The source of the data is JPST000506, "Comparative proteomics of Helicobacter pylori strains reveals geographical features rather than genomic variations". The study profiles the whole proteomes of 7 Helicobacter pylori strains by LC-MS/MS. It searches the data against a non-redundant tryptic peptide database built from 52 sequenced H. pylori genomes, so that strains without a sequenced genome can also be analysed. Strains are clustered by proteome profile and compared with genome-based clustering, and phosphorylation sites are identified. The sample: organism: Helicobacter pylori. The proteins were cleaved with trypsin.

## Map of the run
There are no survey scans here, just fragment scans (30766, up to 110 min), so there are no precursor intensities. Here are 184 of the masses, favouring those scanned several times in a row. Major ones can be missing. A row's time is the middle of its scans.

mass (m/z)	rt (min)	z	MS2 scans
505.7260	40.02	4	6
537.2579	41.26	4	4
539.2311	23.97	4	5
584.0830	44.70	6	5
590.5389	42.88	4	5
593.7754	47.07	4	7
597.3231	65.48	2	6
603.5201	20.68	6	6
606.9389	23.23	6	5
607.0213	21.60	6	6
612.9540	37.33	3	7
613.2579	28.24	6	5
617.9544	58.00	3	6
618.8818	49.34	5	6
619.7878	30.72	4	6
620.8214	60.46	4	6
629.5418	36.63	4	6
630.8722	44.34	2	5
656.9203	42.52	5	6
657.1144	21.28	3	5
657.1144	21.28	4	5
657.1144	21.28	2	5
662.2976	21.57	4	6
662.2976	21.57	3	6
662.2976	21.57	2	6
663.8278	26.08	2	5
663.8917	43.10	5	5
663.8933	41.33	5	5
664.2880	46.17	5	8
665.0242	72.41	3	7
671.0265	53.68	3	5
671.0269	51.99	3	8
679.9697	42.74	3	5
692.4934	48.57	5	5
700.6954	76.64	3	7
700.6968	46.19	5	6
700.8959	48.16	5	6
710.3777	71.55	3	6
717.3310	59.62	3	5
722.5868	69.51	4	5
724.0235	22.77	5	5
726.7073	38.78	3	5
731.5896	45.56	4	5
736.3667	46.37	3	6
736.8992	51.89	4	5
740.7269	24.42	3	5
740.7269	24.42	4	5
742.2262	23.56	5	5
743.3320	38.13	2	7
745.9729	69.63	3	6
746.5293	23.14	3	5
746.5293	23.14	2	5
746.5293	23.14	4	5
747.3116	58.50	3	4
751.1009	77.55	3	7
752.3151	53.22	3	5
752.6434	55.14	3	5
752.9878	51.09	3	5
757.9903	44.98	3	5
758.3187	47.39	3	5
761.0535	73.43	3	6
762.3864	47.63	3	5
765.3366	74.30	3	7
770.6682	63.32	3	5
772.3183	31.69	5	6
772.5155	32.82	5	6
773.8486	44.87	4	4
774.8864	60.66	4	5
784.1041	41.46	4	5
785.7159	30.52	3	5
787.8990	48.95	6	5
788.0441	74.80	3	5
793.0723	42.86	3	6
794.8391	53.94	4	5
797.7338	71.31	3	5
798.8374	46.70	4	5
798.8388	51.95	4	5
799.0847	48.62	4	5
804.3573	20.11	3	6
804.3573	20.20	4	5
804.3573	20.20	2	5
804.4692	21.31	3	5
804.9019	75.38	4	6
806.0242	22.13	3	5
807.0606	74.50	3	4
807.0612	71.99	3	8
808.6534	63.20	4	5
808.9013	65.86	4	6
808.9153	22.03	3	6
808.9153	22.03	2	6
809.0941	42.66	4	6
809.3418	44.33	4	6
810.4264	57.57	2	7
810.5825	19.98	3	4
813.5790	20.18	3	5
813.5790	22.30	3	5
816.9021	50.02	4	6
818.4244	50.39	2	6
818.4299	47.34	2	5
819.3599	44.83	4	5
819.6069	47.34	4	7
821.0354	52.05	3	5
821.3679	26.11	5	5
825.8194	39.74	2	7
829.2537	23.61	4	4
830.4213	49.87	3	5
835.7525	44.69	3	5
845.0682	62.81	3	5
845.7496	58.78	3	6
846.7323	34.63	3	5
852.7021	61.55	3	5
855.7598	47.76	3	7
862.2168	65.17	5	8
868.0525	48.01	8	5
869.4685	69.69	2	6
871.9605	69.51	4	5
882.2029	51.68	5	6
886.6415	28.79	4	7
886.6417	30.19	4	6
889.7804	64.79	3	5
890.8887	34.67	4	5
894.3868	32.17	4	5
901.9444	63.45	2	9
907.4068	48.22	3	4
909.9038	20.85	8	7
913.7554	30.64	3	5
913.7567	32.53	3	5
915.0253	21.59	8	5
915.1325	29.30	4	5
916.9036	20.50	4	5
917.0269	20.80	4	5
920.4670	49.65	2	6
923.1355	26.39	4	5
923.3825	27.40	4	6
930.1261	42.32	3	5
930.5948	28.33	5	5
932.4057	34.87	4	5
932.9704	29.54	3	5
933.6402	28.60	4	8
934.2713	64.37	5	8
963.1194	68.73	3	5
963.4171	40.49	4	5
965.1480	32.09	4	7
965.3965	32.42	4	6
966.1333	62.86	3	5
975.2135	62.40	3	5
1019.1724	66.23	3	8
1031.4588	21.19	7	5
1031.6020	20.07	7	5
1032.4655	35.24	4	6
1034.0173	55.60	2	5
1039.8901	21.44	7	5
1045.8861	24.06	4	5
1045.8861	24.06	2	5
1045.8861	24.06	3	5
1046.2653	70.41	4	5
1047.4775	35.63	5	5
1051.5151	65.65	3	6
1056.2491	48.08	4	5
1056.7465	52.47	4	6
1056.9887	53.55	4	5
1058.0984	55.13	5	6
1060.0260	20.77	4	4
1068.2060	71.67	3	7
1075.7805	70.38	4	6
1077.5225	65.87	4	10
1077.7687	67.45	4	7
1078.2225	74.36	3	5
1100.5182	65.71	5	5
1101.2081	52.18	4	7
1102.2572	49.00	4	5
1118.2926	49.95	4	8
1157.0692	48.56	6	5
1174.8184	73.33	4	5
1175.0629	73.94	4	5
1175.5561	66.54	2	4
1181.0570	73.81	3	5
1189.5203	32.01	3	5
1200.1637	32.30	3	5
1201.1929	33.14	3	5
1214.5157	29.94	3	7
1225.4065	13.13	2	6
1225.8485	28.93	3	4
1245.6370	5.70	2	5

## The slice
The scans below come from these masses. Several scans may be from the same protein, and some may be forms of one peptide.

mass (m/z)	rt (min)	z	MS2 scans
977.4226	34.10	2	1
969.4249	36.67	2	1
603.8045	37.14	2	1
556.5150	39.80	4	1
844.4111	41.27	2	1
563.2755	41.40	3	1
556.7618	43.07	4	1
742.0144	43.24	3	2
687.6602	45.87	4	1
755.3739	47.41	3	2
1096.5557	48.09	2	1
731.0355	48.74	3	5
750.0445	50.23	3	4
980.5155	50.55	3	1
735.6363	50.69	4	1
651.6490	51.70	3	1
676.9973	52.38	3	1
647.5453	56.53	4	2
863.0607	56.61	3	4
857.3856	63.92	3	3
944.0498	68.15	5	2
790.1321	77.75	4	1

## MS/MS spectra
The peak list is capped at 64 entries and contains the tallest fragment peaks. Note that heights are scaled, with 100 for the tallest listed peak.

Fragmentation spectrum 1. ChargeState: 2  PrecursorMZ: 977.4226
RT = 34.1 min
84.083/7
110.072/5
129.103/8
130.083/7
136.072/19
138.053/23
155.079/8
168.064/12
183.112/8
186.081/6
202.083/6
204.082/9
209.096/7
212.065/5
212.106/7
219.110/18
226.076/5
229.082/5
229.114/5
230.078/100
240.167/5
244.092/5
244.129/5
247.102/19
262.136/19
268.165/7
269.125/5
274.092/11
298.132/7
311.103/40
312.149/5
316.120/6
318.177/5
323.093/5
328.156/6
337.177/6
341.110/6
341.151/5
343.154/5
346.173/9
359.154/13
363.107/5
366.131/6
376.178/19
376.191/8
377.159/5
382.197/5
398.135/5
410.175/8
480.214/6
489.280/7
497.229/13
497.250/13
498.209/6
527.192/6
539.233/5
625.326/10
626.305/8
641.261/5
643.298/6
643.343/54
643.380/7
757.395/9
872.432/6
Interpreted peaks:
262.136	y2
376.178	y3
489.280	y4
643.343	y6
757.395	y7
872.432	y8
311.103	b2
410.175	b3
539.233	b4
129.103	y1-18
130.083	y1-17
244.129	y2-18
359.154	y3-17
625.326	y6-18
626.305	y6-17
346.173	b3-64
136.072	a1
268.165	int. PGI
269.125	int. NPG
84.083	Imm-K-17
Match: YM[Oxidation]VENNWEDNPGINDK (confidence 99%)
Source protein: Hydantoinase B/oxoprolinase family protein (HG562_03450, A0AAE7TSL7)

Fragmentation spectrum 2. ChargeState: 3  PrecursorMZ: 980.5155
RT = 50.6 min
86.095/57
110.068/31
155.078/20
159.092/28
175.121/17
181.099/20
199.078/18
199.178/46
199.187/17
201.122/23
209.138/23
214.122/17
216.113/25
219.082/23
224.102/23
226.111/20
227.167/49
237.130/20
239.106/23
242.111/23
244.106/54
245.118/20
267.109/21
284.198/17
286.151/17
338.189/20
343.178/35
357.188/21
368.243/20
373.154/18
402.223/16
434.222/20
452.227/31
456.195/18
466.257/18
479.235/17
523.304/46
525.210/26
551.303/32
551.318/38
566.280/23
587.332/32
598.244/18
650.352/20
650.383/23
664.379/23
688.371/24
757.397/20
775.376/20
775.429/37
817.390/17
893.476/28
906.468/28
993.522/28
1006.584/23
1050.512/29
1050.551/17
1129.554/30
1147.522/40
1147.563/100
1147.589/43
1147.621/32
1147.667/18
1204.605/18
Interpreted peaks:
175.121	y1
587.332	y5
688.371	y6
775.429	y7
906.468	y8
993.522	y9
1050.512	y10
1147.563	y11
284.198	b3
286.151	y2-17
757.397	y7-18
1129.554	y11-18
199.178	a2
214.122	int. VGG
224.102	int. PGS-18
242.111	int. PGS
338.189	int. VTH
343.178	int. GWV
373.154	int. PGSM
86.095	Imm-L/I
110.068	Imm-H
159.092	Imm-W
Match: LIGWVGGVTHVIDTGSVTPGSMSTGQVQR (confidence 90%)
Source protein: Hydantoinase B/oxoprolinase family protein (HG562_03450, A0AAE7TSL7)

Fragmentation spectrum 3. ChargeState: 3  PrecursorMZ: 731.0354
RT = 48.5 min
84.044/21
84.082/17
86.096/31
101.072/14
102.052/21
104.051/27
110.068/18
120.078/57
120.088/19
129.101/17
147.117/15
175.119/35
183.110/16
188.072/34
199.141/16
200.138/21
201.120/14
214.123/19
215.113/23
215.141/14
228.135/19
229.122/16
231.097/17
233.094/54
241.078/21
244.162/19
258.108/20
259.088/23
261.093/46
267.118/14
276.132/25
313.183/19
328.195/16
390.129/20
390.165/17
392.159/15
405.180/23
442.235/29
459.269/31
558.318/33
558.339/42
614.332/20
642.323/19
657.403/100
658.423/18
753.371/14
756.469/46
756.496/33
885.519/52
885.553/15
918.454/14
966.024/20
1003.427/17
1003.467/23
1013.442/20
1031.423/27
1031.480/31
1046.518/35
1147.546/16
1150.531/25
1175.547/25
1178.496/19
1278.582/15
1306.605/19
Interpreted peaks:
175.119	y1
459.269	y4
558.339	y5
657.403	y6
756.469	y7
885.519	y8
966.024	y16^2
261.093	b2
390.129	b3
1031.423	b8
1178.496	b9
1306.605	b10
215.113	y2-17
328.195	y3-17
442.235	y4-17
1013.442	b8-18
233.094	a2
1150.531	a9
1278.582	a10
199.141	int. VV
200.138	int. IN-28
201.120	int. EV-28
214.123	int. VN
228.135	int. IN
229.122	int. EV
258.108	int. QE
276.132	int. FQ
313.183	int. VVN
405.180	int. EFQ
84.044	Imm-E-18
86.096	Imm-L/I
101.072	Imm-Q
104.051	Imm-M
120.078	Imm-F
Match: MEEINREEFQEVVVNIGR (confidence 99%)
Source protein: Small ribosomal subunit protein uS5 (rpsE, P66572)

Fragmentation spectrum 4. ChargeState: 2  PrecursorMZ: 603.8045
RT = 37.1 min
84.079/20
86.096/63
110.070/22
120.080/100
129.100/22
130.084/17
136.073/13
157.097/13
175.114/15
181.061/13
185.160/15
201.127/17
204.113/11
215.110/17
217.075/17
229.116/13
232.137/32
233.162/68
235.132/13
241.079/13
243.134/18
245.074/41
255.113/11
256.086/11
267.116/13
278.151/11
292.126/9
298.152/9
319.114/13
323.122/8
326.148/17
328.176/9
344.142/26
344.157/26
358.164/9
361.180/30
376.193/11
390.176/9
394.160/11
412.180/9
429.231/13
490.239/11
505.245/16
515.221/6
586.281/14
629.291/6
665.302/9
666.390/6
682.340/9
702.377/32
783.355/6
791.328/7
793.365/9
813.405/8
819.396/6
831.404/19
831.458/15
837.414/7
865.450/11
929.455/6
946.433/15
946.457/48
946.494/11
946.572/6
Interpreted peaks:
175.114	y1
232.137	y2
361.180	y3
490.239	y4
702.377	y6
831.404	y7
946.457	y8
376.193	b3
505.245	b4
215.110	y2-17
344.157	y3-17
813.405	y7-18
929.455	y8-17
358.164	b3-18
586.281	b5-18
233.162	a2
201.127	int. ID-28
229.116	int. ID
243.134	int. IE
245.074	int. DE
344.142	int. DEV
86.096	Imm-L/I
120.080	Imm-F
Match: FIDEVIEEGR (confidence 99%)
Source protein: Hydantoinase B/oxoprolinase family protein (HG562_03450, A0AAE7TSL7)

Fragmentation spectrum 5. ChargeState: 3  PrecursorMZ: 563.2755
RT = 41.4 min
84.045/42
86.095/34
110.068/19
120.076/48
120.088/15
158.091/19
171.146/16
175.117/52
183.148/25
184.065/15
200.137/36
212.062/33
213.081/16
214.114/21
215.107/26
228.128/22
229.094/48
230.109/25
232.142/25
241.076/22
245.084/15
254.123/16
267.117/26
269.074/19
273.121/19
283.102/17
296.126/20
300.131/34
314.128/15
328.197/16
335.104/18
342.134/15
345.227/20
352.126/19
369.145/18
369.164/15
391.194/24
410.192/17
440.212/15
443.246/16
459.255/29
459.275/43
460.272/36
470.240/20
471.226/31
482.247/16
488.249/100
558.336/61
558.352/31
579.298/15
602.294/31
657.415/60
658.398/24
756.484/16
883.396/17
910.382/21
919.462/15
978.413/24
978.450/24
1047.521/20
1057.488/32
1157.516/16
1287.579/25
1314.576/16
Interpreted peaks:
175.117	y1
391.194	y3
488.249	y4
602.294	y5
229.094	b2
300.131	b3
158.091	y1-17
273.121	y2-17
470.240	y4-18
471.226	y4-17
283.102	b3-17
579.298	b6-18
440.212	int. PLGGD
86.095	Imm-L/I
Match: NNASLPLGGDFNPTDR (confidence 90%)
Source protein: Hydantoinase B/oxoprolinase family protein (HG562_03450, A0AAE7TSL7)

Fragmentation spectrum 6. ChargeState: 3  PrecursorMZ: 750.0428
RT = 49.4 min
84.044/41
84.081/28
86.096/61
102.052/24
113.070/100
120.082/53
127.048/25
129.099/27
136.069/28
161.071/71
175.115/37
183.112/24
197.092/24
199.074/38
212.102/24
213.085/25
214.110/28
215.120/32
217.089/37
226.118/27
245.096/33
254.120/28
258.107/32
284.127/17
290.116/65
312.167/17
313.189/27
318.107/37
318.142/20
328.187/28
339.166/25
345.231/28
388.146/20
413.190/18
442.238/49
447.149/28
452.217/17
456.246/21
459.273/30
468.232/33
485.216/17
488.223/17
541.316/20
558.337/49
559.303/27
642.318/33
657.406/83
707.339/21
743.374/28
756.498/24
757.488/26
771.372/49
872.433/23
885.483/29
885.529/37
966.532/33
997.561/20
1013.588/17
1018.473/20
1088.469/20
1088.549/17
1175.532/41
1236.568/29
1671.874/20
Against scan 3, this peptide measures about 57.02 Da heavier. The peaks in common include scan 3's y1, y4, y5, y6 and y8. Shifted by that mass: that scan's b2 to 318.107, b3 to 447.149, b8 to 1088.469.
Interpreted peaks:
175.115	y1
345.231	y3
459.273	y4
558.337	y5
657.406	y6
756.498	y7
885.529	y8
1013.588	y9
318.107	b2
447.149	b3
1088.469	b8
215.120	y2-17
328.187	y3-17
442.238	y4-17
541.316	y5-17
1671.874	y14-17
161.071	a1
290.116	a2
313.189	int. VVN
456.246	int. QEVV
84.044	Imm-E-18
86.096	Imm-L/I
102.052	Imm-E
120.082	Imm-F
Match: [Carbamidomethyl]-MEEINREEFQEVVVNIGR (confidence 70%); or anything else (confidence 30%)
Source protein: Small ribosomal subunit protein uS5 (rpsE, P66572), if the peptide is right

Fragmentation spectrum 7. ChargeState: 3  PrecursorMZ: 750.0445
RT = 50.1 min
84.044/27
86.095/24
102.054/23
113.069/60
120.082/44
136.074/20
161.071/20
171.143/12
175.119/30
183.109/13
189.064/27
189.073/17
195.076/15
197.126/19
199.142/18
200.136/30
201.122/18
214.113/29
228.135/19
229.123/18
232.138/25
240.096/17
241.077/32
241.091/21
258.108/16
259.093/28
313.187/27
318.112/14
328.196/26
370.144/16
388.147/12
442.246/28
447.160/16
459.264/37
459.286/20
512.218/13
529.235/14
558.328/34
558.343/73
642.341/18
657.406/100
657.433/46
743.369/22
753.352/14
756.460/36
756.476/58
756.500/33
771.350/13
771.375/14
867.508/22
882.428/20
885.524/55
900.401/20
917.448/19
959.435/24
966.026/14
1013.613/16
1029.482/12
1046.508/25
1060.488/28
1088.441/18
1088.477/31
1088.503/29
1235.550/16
Against scan 3, this peptide measures about 57.03 Da heavier. Shared peaks include that scan's y1, y4, y5, y6, y7, y8 and y16^2. Moved by the same mass: scan 3's b2 to 318.112, b3 to 447.160, b9 to 1235.550.
Interpreted peaks:
175.119	y1
232.138	y2
459.264	y4
558.343	y5
657.406	y6
756.476	y7
885.524	y8
1013.613	y9
966.026	y16^2
189.073	b1
318.112	b2
447.160	b3
959.435	b7
1088.477	b8
1235.550	b9
328.196	y3-17
442.246	y4-17
867.508	y8-18
161.071	a1
1060.488	a8
199.142	int. VV
201.122	int. EV-28
228.135	int. IN
229.123	int. EV
240.096	int. QE-18
258.108	int. QE
259.093	int. EE
313.187	int. VVN
529.235	int. NREE
84.044	Imm-E-18
86.095	Imm-L/I
102.054	Imm-E
120.082	Imm-F
Match: [Carbamidomethyl]-MEEINREEFQEVVVNIGR (confidence 75%); or ME[Carbamidomethyl]EINREEFQEVVVNIGR (confidence 5%); or M[Carbamidomethyl]EEINREEFQEVVVNIGR (confidence 5%)
The peaks do not settle the modification site.
Source protein: Small ribosomal subunit protein uS5 (rpsE, P66572)

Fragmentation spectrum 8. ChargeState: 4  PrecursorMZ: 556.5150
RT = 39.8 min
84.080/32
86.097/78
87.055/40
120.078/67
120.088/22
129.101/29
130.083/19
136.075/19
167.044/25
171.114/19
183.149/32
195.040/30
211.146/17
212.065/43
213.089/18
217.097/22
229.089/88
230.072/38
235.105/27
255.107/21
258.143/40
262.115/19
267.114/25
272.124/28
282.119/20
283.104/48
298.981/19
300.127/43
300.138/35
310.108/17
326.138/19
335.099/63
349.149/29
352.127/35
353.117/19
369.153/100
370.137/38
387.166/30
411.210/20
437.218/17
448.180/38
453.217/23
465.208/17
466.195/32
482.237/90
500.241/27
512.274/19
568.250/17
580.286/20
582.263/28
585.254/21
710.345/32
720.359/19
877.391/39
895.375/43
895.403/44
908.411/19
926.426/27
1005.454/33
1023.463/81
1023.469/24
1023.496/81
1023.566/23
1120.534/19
Relative to scan 5, this peptide measures about 535.23 Da heavier. Shared peaks include that scan's b2 and b3. Moved by the same mass: that scan's y1 to 710.345 (y5 here), y3 to 926.426 (y7 here), y4 to 1023.469 (y8 here).
Interpreted peaks:
710.345	y5
926.426	y7
1023.469	y8
229.089	b2
300.127	b3
387.166	b4
500.241	b5
129.101	y1-18
130.083	y1-17
258.143	y2-18
908.411	y7-18
1005.454	y8-18
212.065	b2-17
282.119	b3-18
283.104	b3-17
369.153	b4-18
370.137	b4-17
482.237	b5-18
580.286	b6-17
87.055	a1
171.114	int. LG
183.149	int. LP-28
211.146	int. LP
230.072	int. GGD
262.115	int. FN
585.254	int. PTDRD
84.080	Imm-K-17
86.097	Imm-L/I
120.078	Imm-F
136.075	Imm-Y
Match: NNASLPLGGDFNPTDRDYEK (confidence 90%)
Source protein: Hydantoinase B/oxoprolinase family protein (HG562_03450, A0AAE7TSL7)

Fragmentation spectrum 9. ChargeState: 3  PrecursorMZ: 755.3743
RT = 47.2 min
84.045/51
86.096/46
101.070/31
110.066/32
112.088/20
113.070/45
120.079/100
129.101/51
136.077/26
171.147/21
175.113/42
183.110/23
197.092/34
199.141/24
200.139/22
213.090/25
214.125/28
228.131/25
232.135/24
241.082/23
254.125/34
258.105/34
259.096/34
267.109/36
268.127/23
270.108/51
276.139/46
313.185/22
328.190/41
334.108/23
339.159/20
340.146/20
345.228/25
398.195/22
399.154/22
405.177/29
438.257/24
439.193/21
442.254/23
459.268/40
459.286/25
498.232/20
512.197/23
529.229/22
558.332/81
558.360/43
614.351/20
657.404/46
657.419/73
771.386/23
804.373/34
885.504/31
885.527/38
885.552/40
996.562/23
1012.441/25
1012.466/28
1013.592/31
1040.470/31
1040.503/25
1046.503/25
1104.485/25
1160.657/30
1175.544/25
Against scan 3, this peptide measures about 73.02 Da heavier. Shared peaks include that scan's y1, y4, y5, y6 and y8. Moved by the same mass: scan 3's b2 to 334.108.
Interpreted peaks:
175.113	y1
232.135	y2
345.228	y3
459.268	y4
558.332	y5
657.404	y6
885.504	y8
1013.592	y9
1160.657	y10
334.108	b2
1104.485	b8
804.373	b12^2
328.190	y3-17
442.254	y4-17
996.562	y9-17
270.108	b2-64
399.154	b3-64
1040.470	b8-64
313.185	int. VVN
405.177	int. EFQ
84.045	Imm-E-18
86.096	Imm-L/I
101.070	Imm-Q
112.088	Imm-R-17
120.079	Imm-F
Match: [Carbamidomethyl]-M[Oxidation]EEINREEFQEVVVNIGR (confidence 70%); or anything else (confidence 30%)
Source protein: Small ribosomal subunit protein uS5 (rpsE, P66572), if the peptide is right

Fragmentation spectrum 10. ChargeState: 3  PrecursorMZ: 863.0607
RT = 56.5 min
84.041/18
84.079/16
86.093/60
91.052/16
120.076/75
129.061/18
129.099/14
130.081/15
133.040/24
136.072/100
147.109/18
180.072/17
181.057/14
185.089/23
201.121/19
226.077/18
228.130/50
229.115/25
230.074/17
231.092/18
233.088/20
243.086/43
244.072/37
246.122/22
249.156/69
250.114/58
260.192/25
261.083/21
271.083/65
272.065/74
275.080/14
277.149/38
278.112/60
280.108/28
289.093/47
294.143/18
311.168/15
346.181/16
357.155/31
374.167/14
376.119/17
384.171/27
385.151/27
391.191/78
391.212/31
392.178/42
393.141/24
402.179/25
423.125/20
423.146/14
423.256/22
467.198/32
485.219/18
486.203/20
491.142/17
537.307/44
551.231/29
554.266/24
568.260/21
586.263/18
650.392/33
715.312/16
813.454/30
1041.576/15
Interpreted peaks:
147.109	y1
260.192	y2
423.256	y3
537.307	y4
650.392	y5
813.454	y6
1041.576	y8
289.093	b2
402.179	b3
129.099	y1-18
130.081	y1-17
271.083	b2-18
272.065	b2-17
384.171	b3-18
385.151	b3-17
485.219	b4-18
486.203	b4-17
586.263	b5-18
715.312	b6-18
391.191	int. YLN
392.178	int. YDL
393.141	int. DNY
423.125	int. C[Carbamidomethyl]FD
554.266	int. YLNY
84.041	Imm-E-18
84.079	Imm-K-17
133.040	Imm-C(cam)
Match: QC[Carbamidomethyl]ITTENC[Carbamidomethyl]FDNYDLYLNYIK (confidence 90%)
Source protein: Hydantoinase B/oxoprolinase family protein (HG562_03450, A0AAE7TSL7)

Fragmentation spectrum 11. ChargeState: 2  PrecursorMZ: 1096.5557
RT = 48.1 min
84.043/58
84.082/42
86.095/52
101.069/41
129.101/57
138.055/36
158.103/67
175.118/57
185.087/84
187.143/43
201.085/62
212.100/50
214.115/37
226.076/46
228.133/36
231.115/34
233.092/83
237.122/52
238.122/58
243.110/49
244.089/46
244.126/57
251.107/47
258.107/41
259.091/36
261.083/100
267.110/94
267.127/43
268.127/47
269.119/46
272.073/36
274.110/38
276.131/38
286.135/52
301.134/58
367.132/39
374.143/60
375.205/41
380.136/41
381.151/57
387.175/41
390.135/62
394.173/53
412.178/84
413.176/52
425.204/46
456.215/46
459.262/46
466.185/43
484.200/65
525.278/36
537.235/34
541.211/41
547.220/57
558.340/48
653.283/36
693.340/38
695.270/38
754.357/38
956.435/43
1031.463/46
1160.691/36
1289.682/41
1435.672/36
Interpreted peaks:
175.118	y1
459.262	y4
558.340	y5
1289.682	y11
261.083	b2
390.135	b3
1031.463	b8
1435.672	b11
233.092	a2
84.043	Imm-E-18
86.095	Imm-L/I
101.069	Imm-Q
Match: MEEINREEFQEVVVNIGR as its M+1 isotope (confidence 90%)
Source protein: Small ribosomal subunit protein uS5 (rpsE, P66572)

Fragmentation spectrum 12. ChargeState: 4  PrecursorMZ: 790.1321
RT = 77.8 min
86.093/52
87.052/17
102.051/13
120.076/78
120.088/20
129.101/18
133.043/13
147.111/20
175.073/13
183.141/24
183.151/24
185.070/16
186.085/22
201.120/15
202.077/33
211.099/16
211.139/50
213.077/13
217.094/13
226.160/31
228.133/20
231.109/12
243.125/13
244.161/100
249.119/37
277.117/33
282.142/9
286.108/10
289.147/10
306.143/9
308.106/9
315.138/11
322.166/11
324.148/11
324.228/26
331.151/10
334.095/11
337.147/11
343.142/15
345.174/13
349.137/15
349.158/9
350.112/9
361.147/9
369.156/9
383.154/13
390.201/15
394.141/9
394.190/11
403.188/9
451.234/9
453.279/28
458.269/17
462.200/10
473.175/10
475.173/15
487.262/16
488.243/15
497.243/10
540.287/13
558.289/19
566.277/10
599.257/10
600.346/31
Interpreted peaks:
147.111	y1
244.161	y2
558.289	y5
277.117	b2
390.201	b3
487.262	b4
600.346	b5
129.101	y1-18
540.287	y5-18
120.076	a1
249.119	a2
324.228	int. LPL
394.141	int. FMD
86.093	Imm-L/I
87.052	Imm-N
133.043	Imm-C(cam)
Match: FELPLIEVGDC[Carbamidomethyl]FMDSSNAIFSNIAQDPK (confidence 90%)
Source protein: a variant or close relative of Aspartate--tRNA(Asp/Asn) ligase (aspS, Q9ZLL9)

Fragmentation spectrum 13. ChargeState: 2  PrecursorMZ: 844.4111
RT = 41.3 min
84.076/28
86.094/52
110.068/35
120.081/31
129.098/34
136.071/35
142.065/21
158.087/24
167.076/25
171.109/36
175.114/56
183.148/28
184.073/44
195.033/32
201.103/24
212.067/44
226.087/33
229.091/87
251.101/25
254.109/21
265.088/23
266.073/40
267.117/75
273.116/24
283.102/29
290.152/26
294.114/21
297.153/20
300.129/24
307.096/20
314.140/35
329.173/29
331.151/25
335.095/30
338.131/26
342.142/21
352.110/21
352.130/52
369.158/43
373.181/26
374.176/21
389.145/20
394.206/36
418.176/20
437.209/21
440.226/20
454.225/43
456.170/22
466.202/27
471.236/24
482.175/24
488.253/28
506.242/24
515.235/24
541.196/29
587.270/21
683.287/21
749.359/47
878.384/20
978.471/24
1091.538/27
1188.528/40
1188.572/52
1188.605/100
Same neutral mass as scan 5, in a different charge state and at about the same time. Recurring here: that scan's b2, b3, y1 and y4.
Interpreted peaks:
175.114	y1
290.152	y2
488.253	y4
749.359	y6
1091.538	y10
1188.572	y11
229.091	b2
300.129	b3
158.087	y1-17
273.116	y2-17
373.181	y3-18
374.176	y3-17
471.236	y4-17
212.067	b2-17
283.102	b3-17
369.158	b4-18
201.103	a2
314.140	int. PTD
86.094	Imm-L/I
120.081	Imm-F
Match: NNASLPLGGDFNPTDR (confidence 99%)
Source protein: Hydantoinase B/oxoprolinase family protein (HG562_03450, A0AAE7TSL7)

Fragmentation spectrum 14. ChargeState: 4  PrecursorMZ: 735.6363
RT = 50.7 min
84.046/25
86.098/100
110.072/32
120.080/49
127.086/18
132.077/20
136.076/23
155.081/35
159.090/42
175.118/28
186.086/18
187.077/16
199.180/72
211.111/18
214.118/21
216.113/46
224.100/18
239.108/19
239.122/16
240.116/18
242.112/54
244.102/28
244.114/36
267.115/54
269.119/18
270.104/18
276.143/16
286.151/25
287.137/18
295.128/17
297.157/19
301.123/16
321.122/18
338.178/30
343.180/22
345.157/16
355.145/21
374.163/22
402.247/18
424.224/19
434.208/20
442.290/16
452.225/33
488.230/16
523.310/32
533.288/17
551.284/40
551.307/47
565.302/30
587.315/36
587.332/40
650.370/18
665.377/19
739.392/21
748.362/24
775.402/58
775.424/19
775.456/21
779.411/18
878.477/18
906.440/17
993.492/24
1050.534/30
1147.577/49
Same neutral mass as scan 2, at another charge and at about the same time. Recurring here: that scan's y1, y5, y10 and y11.
Interpreted peaks:
175.118	y1
402.247	y3
587.332	y5
775.402	y7
906.440	y8
993.492	y9
1050.534	y10
1147.577	y11
286.151	y2-17
488.230	y9-18^2
665.377	b7-18
551.307	b11-18^2
199.180	a2
214.118	int. VGG
224.100	int. PGS-18
242.112	int. PGS
287.137	int. TGQ
343.180	int. GWV
84.046	Imm-Q-17
86.098	Imm-L/I
110.072	Imm-H
159.090	Imm-W
Match: LIGWVGGVTHVIDTGSVTPGSMSTGQVQR (confidence 90%)
Source protein: Hydantoinase B/oxoprolinase family protein (HG562_03450, A0AAE7TSL7)

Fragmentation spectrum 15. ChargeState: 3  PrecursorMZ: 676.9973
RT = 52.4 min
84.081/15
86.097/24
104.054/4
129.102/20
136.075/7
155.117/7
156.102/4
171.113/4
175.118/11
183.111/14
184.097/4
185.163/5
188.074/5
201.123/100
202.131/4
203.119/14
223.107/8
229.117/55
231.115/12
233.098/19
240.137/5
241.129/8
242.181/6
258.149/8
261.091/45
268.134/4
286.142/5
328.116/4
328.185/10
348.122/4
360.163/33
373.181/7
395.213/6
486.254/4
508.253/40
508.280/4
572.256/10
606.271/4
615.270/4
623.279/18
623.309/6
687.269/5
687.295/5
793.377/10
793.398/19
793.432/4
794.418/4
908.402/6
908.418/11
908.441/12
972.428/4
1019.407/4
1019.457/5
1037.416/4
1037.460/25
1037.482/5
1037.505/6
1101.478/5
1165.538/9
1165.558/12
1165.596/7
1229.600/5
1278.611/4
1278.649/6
Interpreted peaks:
175.118	y1
572.256	y4
687.269	y5
615.270	y10^2
229.117	b2
328.185	b3
1229.600	b11
508.253	y4-64
623.279	y5-64
793.377	y7-64
908.402	y8-64
1037.460	y9-64
1165.538	y10-64
606.271	y10-18^2
1278.611	y11-64
201.123	a2
286.142	int. DGI
486.254	int. IKED
84.081	Imm-K-17
86.097	Imm-L/I
104.054	Imm-M
136.075	Imm-Y
Match: DLVMEVIKEDGIDSYM[Oxidation]R (confidence 99%)
Source protein: Hydantoinase B/oxoprolinase family protein (HG562_03450, A0AAE7TSL7)

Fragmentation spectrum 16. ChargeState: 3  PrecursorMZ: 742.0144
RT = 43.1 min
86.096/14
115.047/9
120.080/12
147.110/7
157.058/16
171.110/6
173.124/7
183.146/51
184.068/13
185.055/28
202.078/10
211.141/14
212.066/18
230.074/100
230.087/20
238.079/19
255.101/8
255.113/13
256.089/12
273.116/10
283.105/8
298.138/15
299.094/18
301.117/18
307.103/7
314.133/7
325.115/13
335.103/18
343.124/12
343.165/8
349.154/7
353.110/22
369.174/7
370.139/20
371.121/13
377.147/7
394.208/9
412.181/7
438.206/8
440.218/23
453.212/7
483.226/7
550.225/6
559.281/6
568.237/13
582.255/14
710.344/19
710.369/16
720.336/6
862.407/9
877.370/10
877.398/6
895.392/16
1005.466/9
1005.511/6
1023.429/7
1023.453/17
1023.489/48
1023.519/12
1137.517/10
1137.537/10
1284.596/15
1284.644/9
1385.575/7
Relative to scan 8, the neutral mass is about 0.99 Da heavier. The peaks in common include scan 8's y5 and y8. Moved by the same mass: that scan's b2 to 230.074, b3 to 301.117.
Interpreted peaks:
147.110	y1
710.344	y5
1023.489	y8
1137.517	y9
1284.596	y10
862.407	y15^2
230.074	b2
301.117	b3
1005.466	y8-18
720.336	y12-17^2
212.066	b2-18
283.105	b3-18
370.139	b4-18
371.121	b4-17
483.226	b5-18
202.078	a2
273.116	a3
314.133	int. PTD
343.165	int. LGGD
377.147	int. DFN
440.218	int. PLGGD
550.225	int. DRDY
86.096	Imm-L/I
120.080	Imm-F
Match: NN[Deamidated]ASLPLGGDFNPTDRDYEK (confidence 55%); or N[Deamidated]NASLPLGGDFNPTDRDYEK (confidence 35%)
The peaks do not settle the modification site.
Source protein: Hydantoinase B/oxoprolinase family protein (HG562_03450, A0AAE7TSL7)

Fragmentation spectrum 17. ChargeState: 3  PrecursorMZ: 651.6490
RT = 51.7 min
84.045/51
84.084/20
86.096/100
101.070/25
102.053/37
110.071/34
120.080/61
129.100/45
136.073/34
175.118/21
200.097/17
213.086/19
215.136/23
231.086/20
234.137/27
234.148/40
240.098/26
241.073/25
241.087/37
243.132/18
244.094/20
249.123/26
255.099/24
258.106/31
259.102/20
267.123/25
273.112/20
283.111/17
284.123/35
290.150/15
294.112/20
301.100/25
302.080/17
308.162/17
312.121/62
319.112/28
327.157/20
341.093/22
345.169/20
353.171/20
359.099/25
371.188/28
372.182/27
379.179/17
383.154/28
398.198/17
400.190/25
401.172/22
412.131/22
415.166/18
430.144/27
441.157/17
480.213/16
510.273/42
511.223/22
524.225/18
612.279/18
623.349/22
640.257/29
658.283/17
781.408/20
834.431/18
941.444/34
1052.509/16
Interpreted peaks:
234.148	y2
510.273	y4
623.349	y5
781.408	y7
941.444	y8
259.102	b2
401.172	b4
658.283	b6
345.169	y3-18
1052.509	y9-17
241.087	b2-18
312.121	b3-18
383.154	b4-18
511.223	b5-18
640.257	b6-18
102.053	a1
301.100	int. C[Carbamidomethyl]SA-18
319.112	int. C[Carbamidomethyl]SA
400.190	int. EAAQ
84.045	Imm-E-18
84.084	Imm-K-17
86.096	Imm-L/I
101.070	Imm-Q
120.080	Imm-F
Match: EEAAQELLQC[Carbamidomethyl]SAIFESK (confidence 99%)
Source protein: Flagellar protein (AA977_01275, A0A1A9HB88)

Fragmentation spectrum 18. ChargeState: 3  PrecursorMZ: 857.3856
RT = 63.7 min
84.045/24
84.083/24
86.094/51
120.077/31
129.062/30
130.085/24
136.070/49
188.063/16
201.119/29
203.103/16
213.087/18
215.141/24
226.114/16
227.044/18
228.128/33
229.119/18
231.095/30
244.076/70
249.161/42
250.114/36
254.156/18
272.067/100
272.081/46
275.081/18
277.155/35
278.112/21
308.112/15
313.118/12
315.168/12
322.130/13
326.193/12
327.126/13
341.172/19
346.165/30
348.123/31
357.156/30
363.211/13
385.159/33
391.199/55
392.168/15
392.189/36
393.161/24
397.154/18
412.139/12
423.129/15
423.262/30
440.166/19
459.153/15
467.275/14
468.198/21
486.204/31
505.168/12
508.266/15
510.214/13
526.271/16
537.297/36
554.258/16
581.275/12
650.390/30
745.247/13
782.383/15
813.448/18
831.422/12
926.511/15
Relative to scan 10, this peptide measures about 17.03 Da lighter. Recurring here: that scan's y3, y4, y5 and y6. Moved by the same mass: that scan's b2 to 272.067, b3 to 385.159.
Interpreted peaks:
423.262	y3
537.297	y4
650.390	y5
813.448	y6
926.511	y7
272.067	b2
385.159	b3
486.204	b4
130.085	y1-17
782.383	y12-17^2
468.198	b4-18
84.045	a1
244.076	a2
357.156	a3
391.199	int. YLN
392.189	int. YDL
423.129	int. C[Carbamidomethyl]FD
505.168	int. TENC[Carbamidomethyl]
554.258	int. YLNY
84.083	Imm-K-17
86.094	Imm-L/I
Match: [Gln->pyro-Glu]-QC[Carbamidomethyl]ITTENC[Carbamidomethyl]FDNYDLYLNYIK (confidence 90%)
Source protein: Hydantoinase B/oxoprolinase family protein (HG562_03450, A0AAE7TSL7)

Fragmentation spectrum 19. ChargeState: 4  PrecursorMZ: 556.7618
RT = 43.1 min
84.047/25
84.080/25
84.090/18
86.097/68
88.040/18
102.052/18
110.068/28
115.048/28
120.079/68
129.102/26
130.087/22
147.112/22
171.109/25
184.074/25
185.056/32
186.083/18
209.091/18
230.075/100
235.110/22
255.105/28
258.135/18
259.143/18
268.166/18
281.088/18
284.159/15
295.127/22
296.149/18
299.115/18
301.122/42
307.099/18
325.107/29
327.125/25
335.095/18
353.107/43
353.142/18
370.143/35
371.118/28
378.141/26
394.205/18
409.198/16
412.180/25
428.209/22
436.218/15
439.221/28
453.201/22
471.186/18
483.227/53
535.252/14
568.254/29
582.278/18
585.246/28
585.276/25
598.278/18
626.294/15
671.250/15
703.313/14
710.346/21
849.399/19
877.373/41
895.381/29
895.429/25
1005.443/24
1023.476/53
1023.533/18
Interpreted peaks:
147.112	y1
439.221	y3
710.346	y5
1023.476	y8
230.075	b2
301.122	b3
598.278	b6
129.102	y1-18
130.087	y1-17
258.135	y2-18
1005.443	y8-18
370.143	b4-18
371.118	b4-17
483.227	b5-18
88.040	a1
268.166	int. PLG
84.047	Imm-E-18
84.080	Imm-K-17
86.097	Imm-L/I
102.052	Imm-E
120.079	Imm-F
Match: N[Deamidated]NASLPLGGDFNPTDRDYEK (confidence 50%); or NN[Deamidated]ASLPLGGDFNPTDRDYEK (confidence 35%); or anything else (confidence 15%)
The peaks do not settle the modification site.
Source protein: Hydantoinase B/oxoprolinase family protein (HG562_03450, A0AAE7TSL7), if the peptide is right

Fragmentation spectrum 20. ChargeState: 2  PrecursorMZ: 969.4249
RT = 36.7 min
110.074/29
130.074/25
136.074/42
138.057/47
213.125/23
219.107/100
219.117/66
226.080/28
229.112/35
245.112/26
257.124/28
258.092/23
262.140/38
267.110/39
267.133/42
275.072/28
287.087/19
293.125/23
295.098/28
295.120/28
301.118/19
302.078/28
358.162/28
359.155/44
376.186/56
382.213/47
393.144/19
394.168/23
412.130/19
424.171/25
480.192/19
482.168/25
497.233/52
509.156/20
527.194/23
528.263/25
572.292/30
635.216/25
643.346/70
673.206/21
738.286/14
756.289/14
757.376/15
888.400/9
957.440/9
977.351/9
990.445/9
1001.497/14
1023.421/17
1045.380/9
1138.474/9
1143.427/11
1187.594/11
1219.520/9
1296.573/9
Compared with scan 1, this peptide measures about 16.00 Da lighter. Recurring here: that scan's y2, y3 and y6.
Interpreted peaks:
262.140	y2
376.186	y3
643.346	y6
757.376	y7
1001.497	y9
295.120	b2
394.168	b3
245.112	y2-17
358.162	y3-18
359.155	y3-17
528.263	y5-18
267.110	a2
382.213	int. NPGI
497.233	int. PGIND
136.074	Imm-Y
Match: YMVENNWEDNPGINDK (confidence 90%)
Source protein: Hydantoinase B/oxoprolinase family protein (HG562_03450, A0AAE7TSL7)

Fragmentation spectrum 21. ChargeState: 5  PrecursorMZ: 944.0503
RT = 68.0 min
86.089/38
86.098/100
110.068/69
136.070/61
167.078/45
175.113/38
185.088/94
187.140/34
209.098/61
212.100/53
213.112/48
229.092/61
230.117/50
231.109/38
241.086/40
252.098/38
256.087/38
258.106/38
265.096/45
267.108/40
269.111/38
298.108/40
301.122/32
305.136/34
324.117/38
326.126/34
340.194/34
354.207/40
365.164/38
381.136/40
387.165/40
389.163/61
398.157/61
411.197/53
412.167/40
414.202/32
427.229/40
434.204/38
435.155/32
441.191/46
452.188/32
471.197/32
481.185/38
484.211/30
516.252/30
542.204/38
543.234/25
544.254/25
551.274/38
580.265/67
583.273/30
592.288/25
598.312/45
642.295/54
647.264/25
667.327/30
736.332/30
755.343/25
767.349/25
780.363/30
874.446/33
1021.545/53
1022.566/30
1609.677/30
Interpreted peaks: none
Match: no confident match

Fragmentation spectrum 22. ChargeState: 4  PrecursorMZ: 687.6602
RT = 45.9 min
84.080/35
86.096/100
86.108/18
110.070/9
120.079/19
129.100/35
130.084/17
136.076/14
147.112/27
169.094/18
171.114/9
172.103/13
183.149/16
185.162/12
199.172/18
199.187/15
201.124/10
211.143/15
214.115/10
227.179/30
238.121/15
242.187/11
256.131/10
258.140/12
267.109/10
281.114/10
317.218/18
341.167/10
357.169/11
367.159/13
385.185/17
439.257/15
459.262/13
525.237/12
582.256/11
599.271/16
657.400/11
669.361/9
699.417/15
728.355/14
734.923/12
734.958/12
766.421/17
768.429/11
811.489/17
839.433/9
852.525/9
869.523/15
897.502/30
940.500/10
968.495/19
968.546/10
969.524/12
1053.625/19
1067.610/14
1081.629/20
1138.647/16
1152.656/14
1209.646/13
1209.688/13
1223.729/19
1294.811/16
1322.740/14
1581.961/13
Interpreted peaks:
147.112	y1
317.218	y3
699.417	y14^2
734.923	y15^2
1581.961	y16
869.523	y18^2
227.179	b2
852.525	b8
1067.610	b11
129.100	y1-18
130.084	y1-17
242.187	y2-18
1322.740	y13-18
199.187	a2
238.121	int. PAS-18
256.131	int. PAS
439.257	int. PIVE
84.080	Imm-K-17
86.096	Imm-L/I
Match: ILLKPASEGTGVIAGGSTRPIVELAGIK (confidence 90%)
Source protein: Small ribosomal subunit protein uS5 (rpsE, P66572)

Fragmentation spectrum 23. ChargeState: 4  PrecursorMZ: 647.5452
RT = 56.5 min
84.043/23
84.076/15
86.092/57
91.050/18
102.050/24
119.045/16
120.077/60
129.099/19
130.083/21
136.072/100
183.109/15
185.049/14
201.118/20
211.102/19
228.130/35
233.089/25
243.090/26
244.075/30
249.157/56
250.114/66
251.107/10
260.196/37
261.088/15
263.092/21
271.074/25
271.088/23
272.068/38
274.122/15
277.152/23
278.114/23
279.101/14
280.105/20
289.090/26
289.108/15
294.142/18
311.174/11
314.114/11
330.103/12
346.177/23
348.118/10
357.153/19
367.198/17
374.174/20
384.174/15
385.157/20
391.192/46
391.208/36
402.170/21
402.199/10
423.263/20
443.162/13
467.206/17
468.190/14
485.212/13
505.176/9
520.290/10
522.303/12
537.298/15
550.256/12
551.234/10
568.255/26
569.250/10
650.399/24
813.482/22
Same neutral mass as scan 10, in a different charge state and at about the same time. Shared peaks include scan 10's b2, b3, y2, y3, y4 and y5.
Interpreted peaks:
260.196	y2
423.263	y3
537.298	y4
650.399	y5
813.482	y6
289.090	b2
402.170	b3
129.099	y1-18
130.083	y1-17
520.290	y4-17
271.088	b2-18
272.068	b2-17
384.174	b3-18
385.157	b3-17
485.212	b4-18
374.174	a3
391.192	int. YLN
505.176	int. TENC[Carbamidomethyl]
84.043	Imm-E-18
Match: QC[Carbamidomethyl]ITTENC[Carbamidomethyl]FDNYDLYLNYIK (confidence 90%)
Source protein: Hydantoinase B/oxoprolinase family protein (HG562_03450, A0AAE7TSL7)

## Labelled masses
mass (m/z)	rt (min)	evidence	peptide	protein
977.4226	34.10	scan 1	YM[Oxidation]VENNWEDNPGINDK	Hydantoinase B/oxoprolinase family protein (A0AAE7TSL7)
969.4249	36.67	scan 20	YMVENNWEDNPGINDK	Hydantoinase B/oxoprolinase family protein (A0AAE7TSL7)
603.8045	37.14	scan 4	FIDEVIEEGR	Hydantoinase B/oxoprolinase family protein (A0AAE7TSL7)
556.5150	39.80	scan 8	NNASLPLGGDFNPTDRDYEK	Hydantoinase B/oxoprolinase family protein (A0AAE7TSL7)
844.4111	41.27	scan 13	NNASLPLGGDFNPTDR	Hydantoinase B/oxoprolinase family protein (A0AAE7TSL7)
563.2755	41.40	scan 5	NNASLPLGGDFNPTDR	Hydantoinase B/oxoprolinase family protein (A0AAE7TSL7)
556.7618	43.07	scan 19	N[Deamidated]NASLPLGGDFNPTDRDYEK (only a guess)	Hydantoinase B/oxoprolinase family protein (A0AAE7TSL7), if the peptide is right
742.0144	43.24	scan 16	NN[Deamidated]ASLPLGGDFNPTDRDYEK (site uncertain)	Hydantoinase B/oxoprolinase family protein (A0AAE7TSL7)
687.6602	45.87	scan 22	ILLKPASEGTGVIAGGSTRPIVELAGIK	rpsE
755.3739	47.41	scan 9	[Carbamidomethyl]-M[Oxidation]EEINREEFQEVVVNIGR (uncertain)	rpsE, if the peptide is right
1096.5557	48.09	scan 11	MEEINREEFQEVVVNIGR as its M+1 isotope	rpsE
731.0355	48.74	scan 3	MEEINREEFQEVVVNIGR	rpsE
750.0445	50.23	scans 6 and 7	[Carbamidomethyl]-MEEINREEFQEVVVNIGR (site uncertain)	rpsE
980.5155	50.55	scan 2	LIGWVGGVTHVIDTGSVTPGSMSTGQVQR	Hydantoinase B/oxoprolinase family protein (A0AAE7TSL7)
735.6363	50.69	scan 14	LIGWVGGVTHVIDTGSVTPGSMSTGQVQR	Hydantoinase B/oxoprolinase family protein (A0AAE7TSL7)
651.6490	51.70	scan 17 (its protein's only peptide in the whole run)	EEAAQELLQC[Carbamidomethyl]SAIFESK	Flagellar protein (A0A1A9HB88) (rests on one peptide)
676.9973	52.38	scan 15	DLVMEVIKEDGIDSYM[Oxidation]R	Hydantoinase B/oxoprolinase family protein (A0AAE7TSL7)
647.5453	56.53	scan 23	QC[Carbamidomethyl]ITTENC[Carbamidomethyl]FDNYDLYLNYIK	Hydantoinase B/oxoprolinase family protein (A0AAE7TSL7)
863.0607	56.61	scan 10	QC[Carbamidomethyl]ITTENC[Carbamidomethyl]FDNYDLYLNYIK	Hydantoinase B/oxoprolinase family protein (A0AAE7TSL7)
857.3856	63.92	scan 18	[Gln->pyro-Glu]-QC[Carbamidomethyl]ITTENC[Carbamidomethyl]FDNYDLYLNYIK	Hydantoinase B/oxoprolinase family protein (A0AAE7TSL7)
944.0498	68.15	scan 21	unknown	-
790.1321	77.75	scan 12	FELPLIEVGDC[Carbamidomethyl]FMDSSNAIFSNIAQDPK	a variant or close relative of aspS

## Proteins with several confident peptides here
- Scans 1, 2, 4, 5, 8, 10, 13, 14, 15, 16, 18, 20 and 23: 7 peptides of Hydantoinase B/oxoprolinase family protein (HG562_03450, A0AAE7TSL7). These scans cover residues 108-123, 153-181, 233-259, 560-579 and 592-611 of its 765 residues. Scan 19 may belong here too.
- Scans 3, 7, 11 and 22: 2 peptides of Small ribosomal subunit protein uS5 (rpsE, P66572). These scans cover residues 1-18 and 92-119 of its 147 residues. Scans 6 and 9 may belong here too.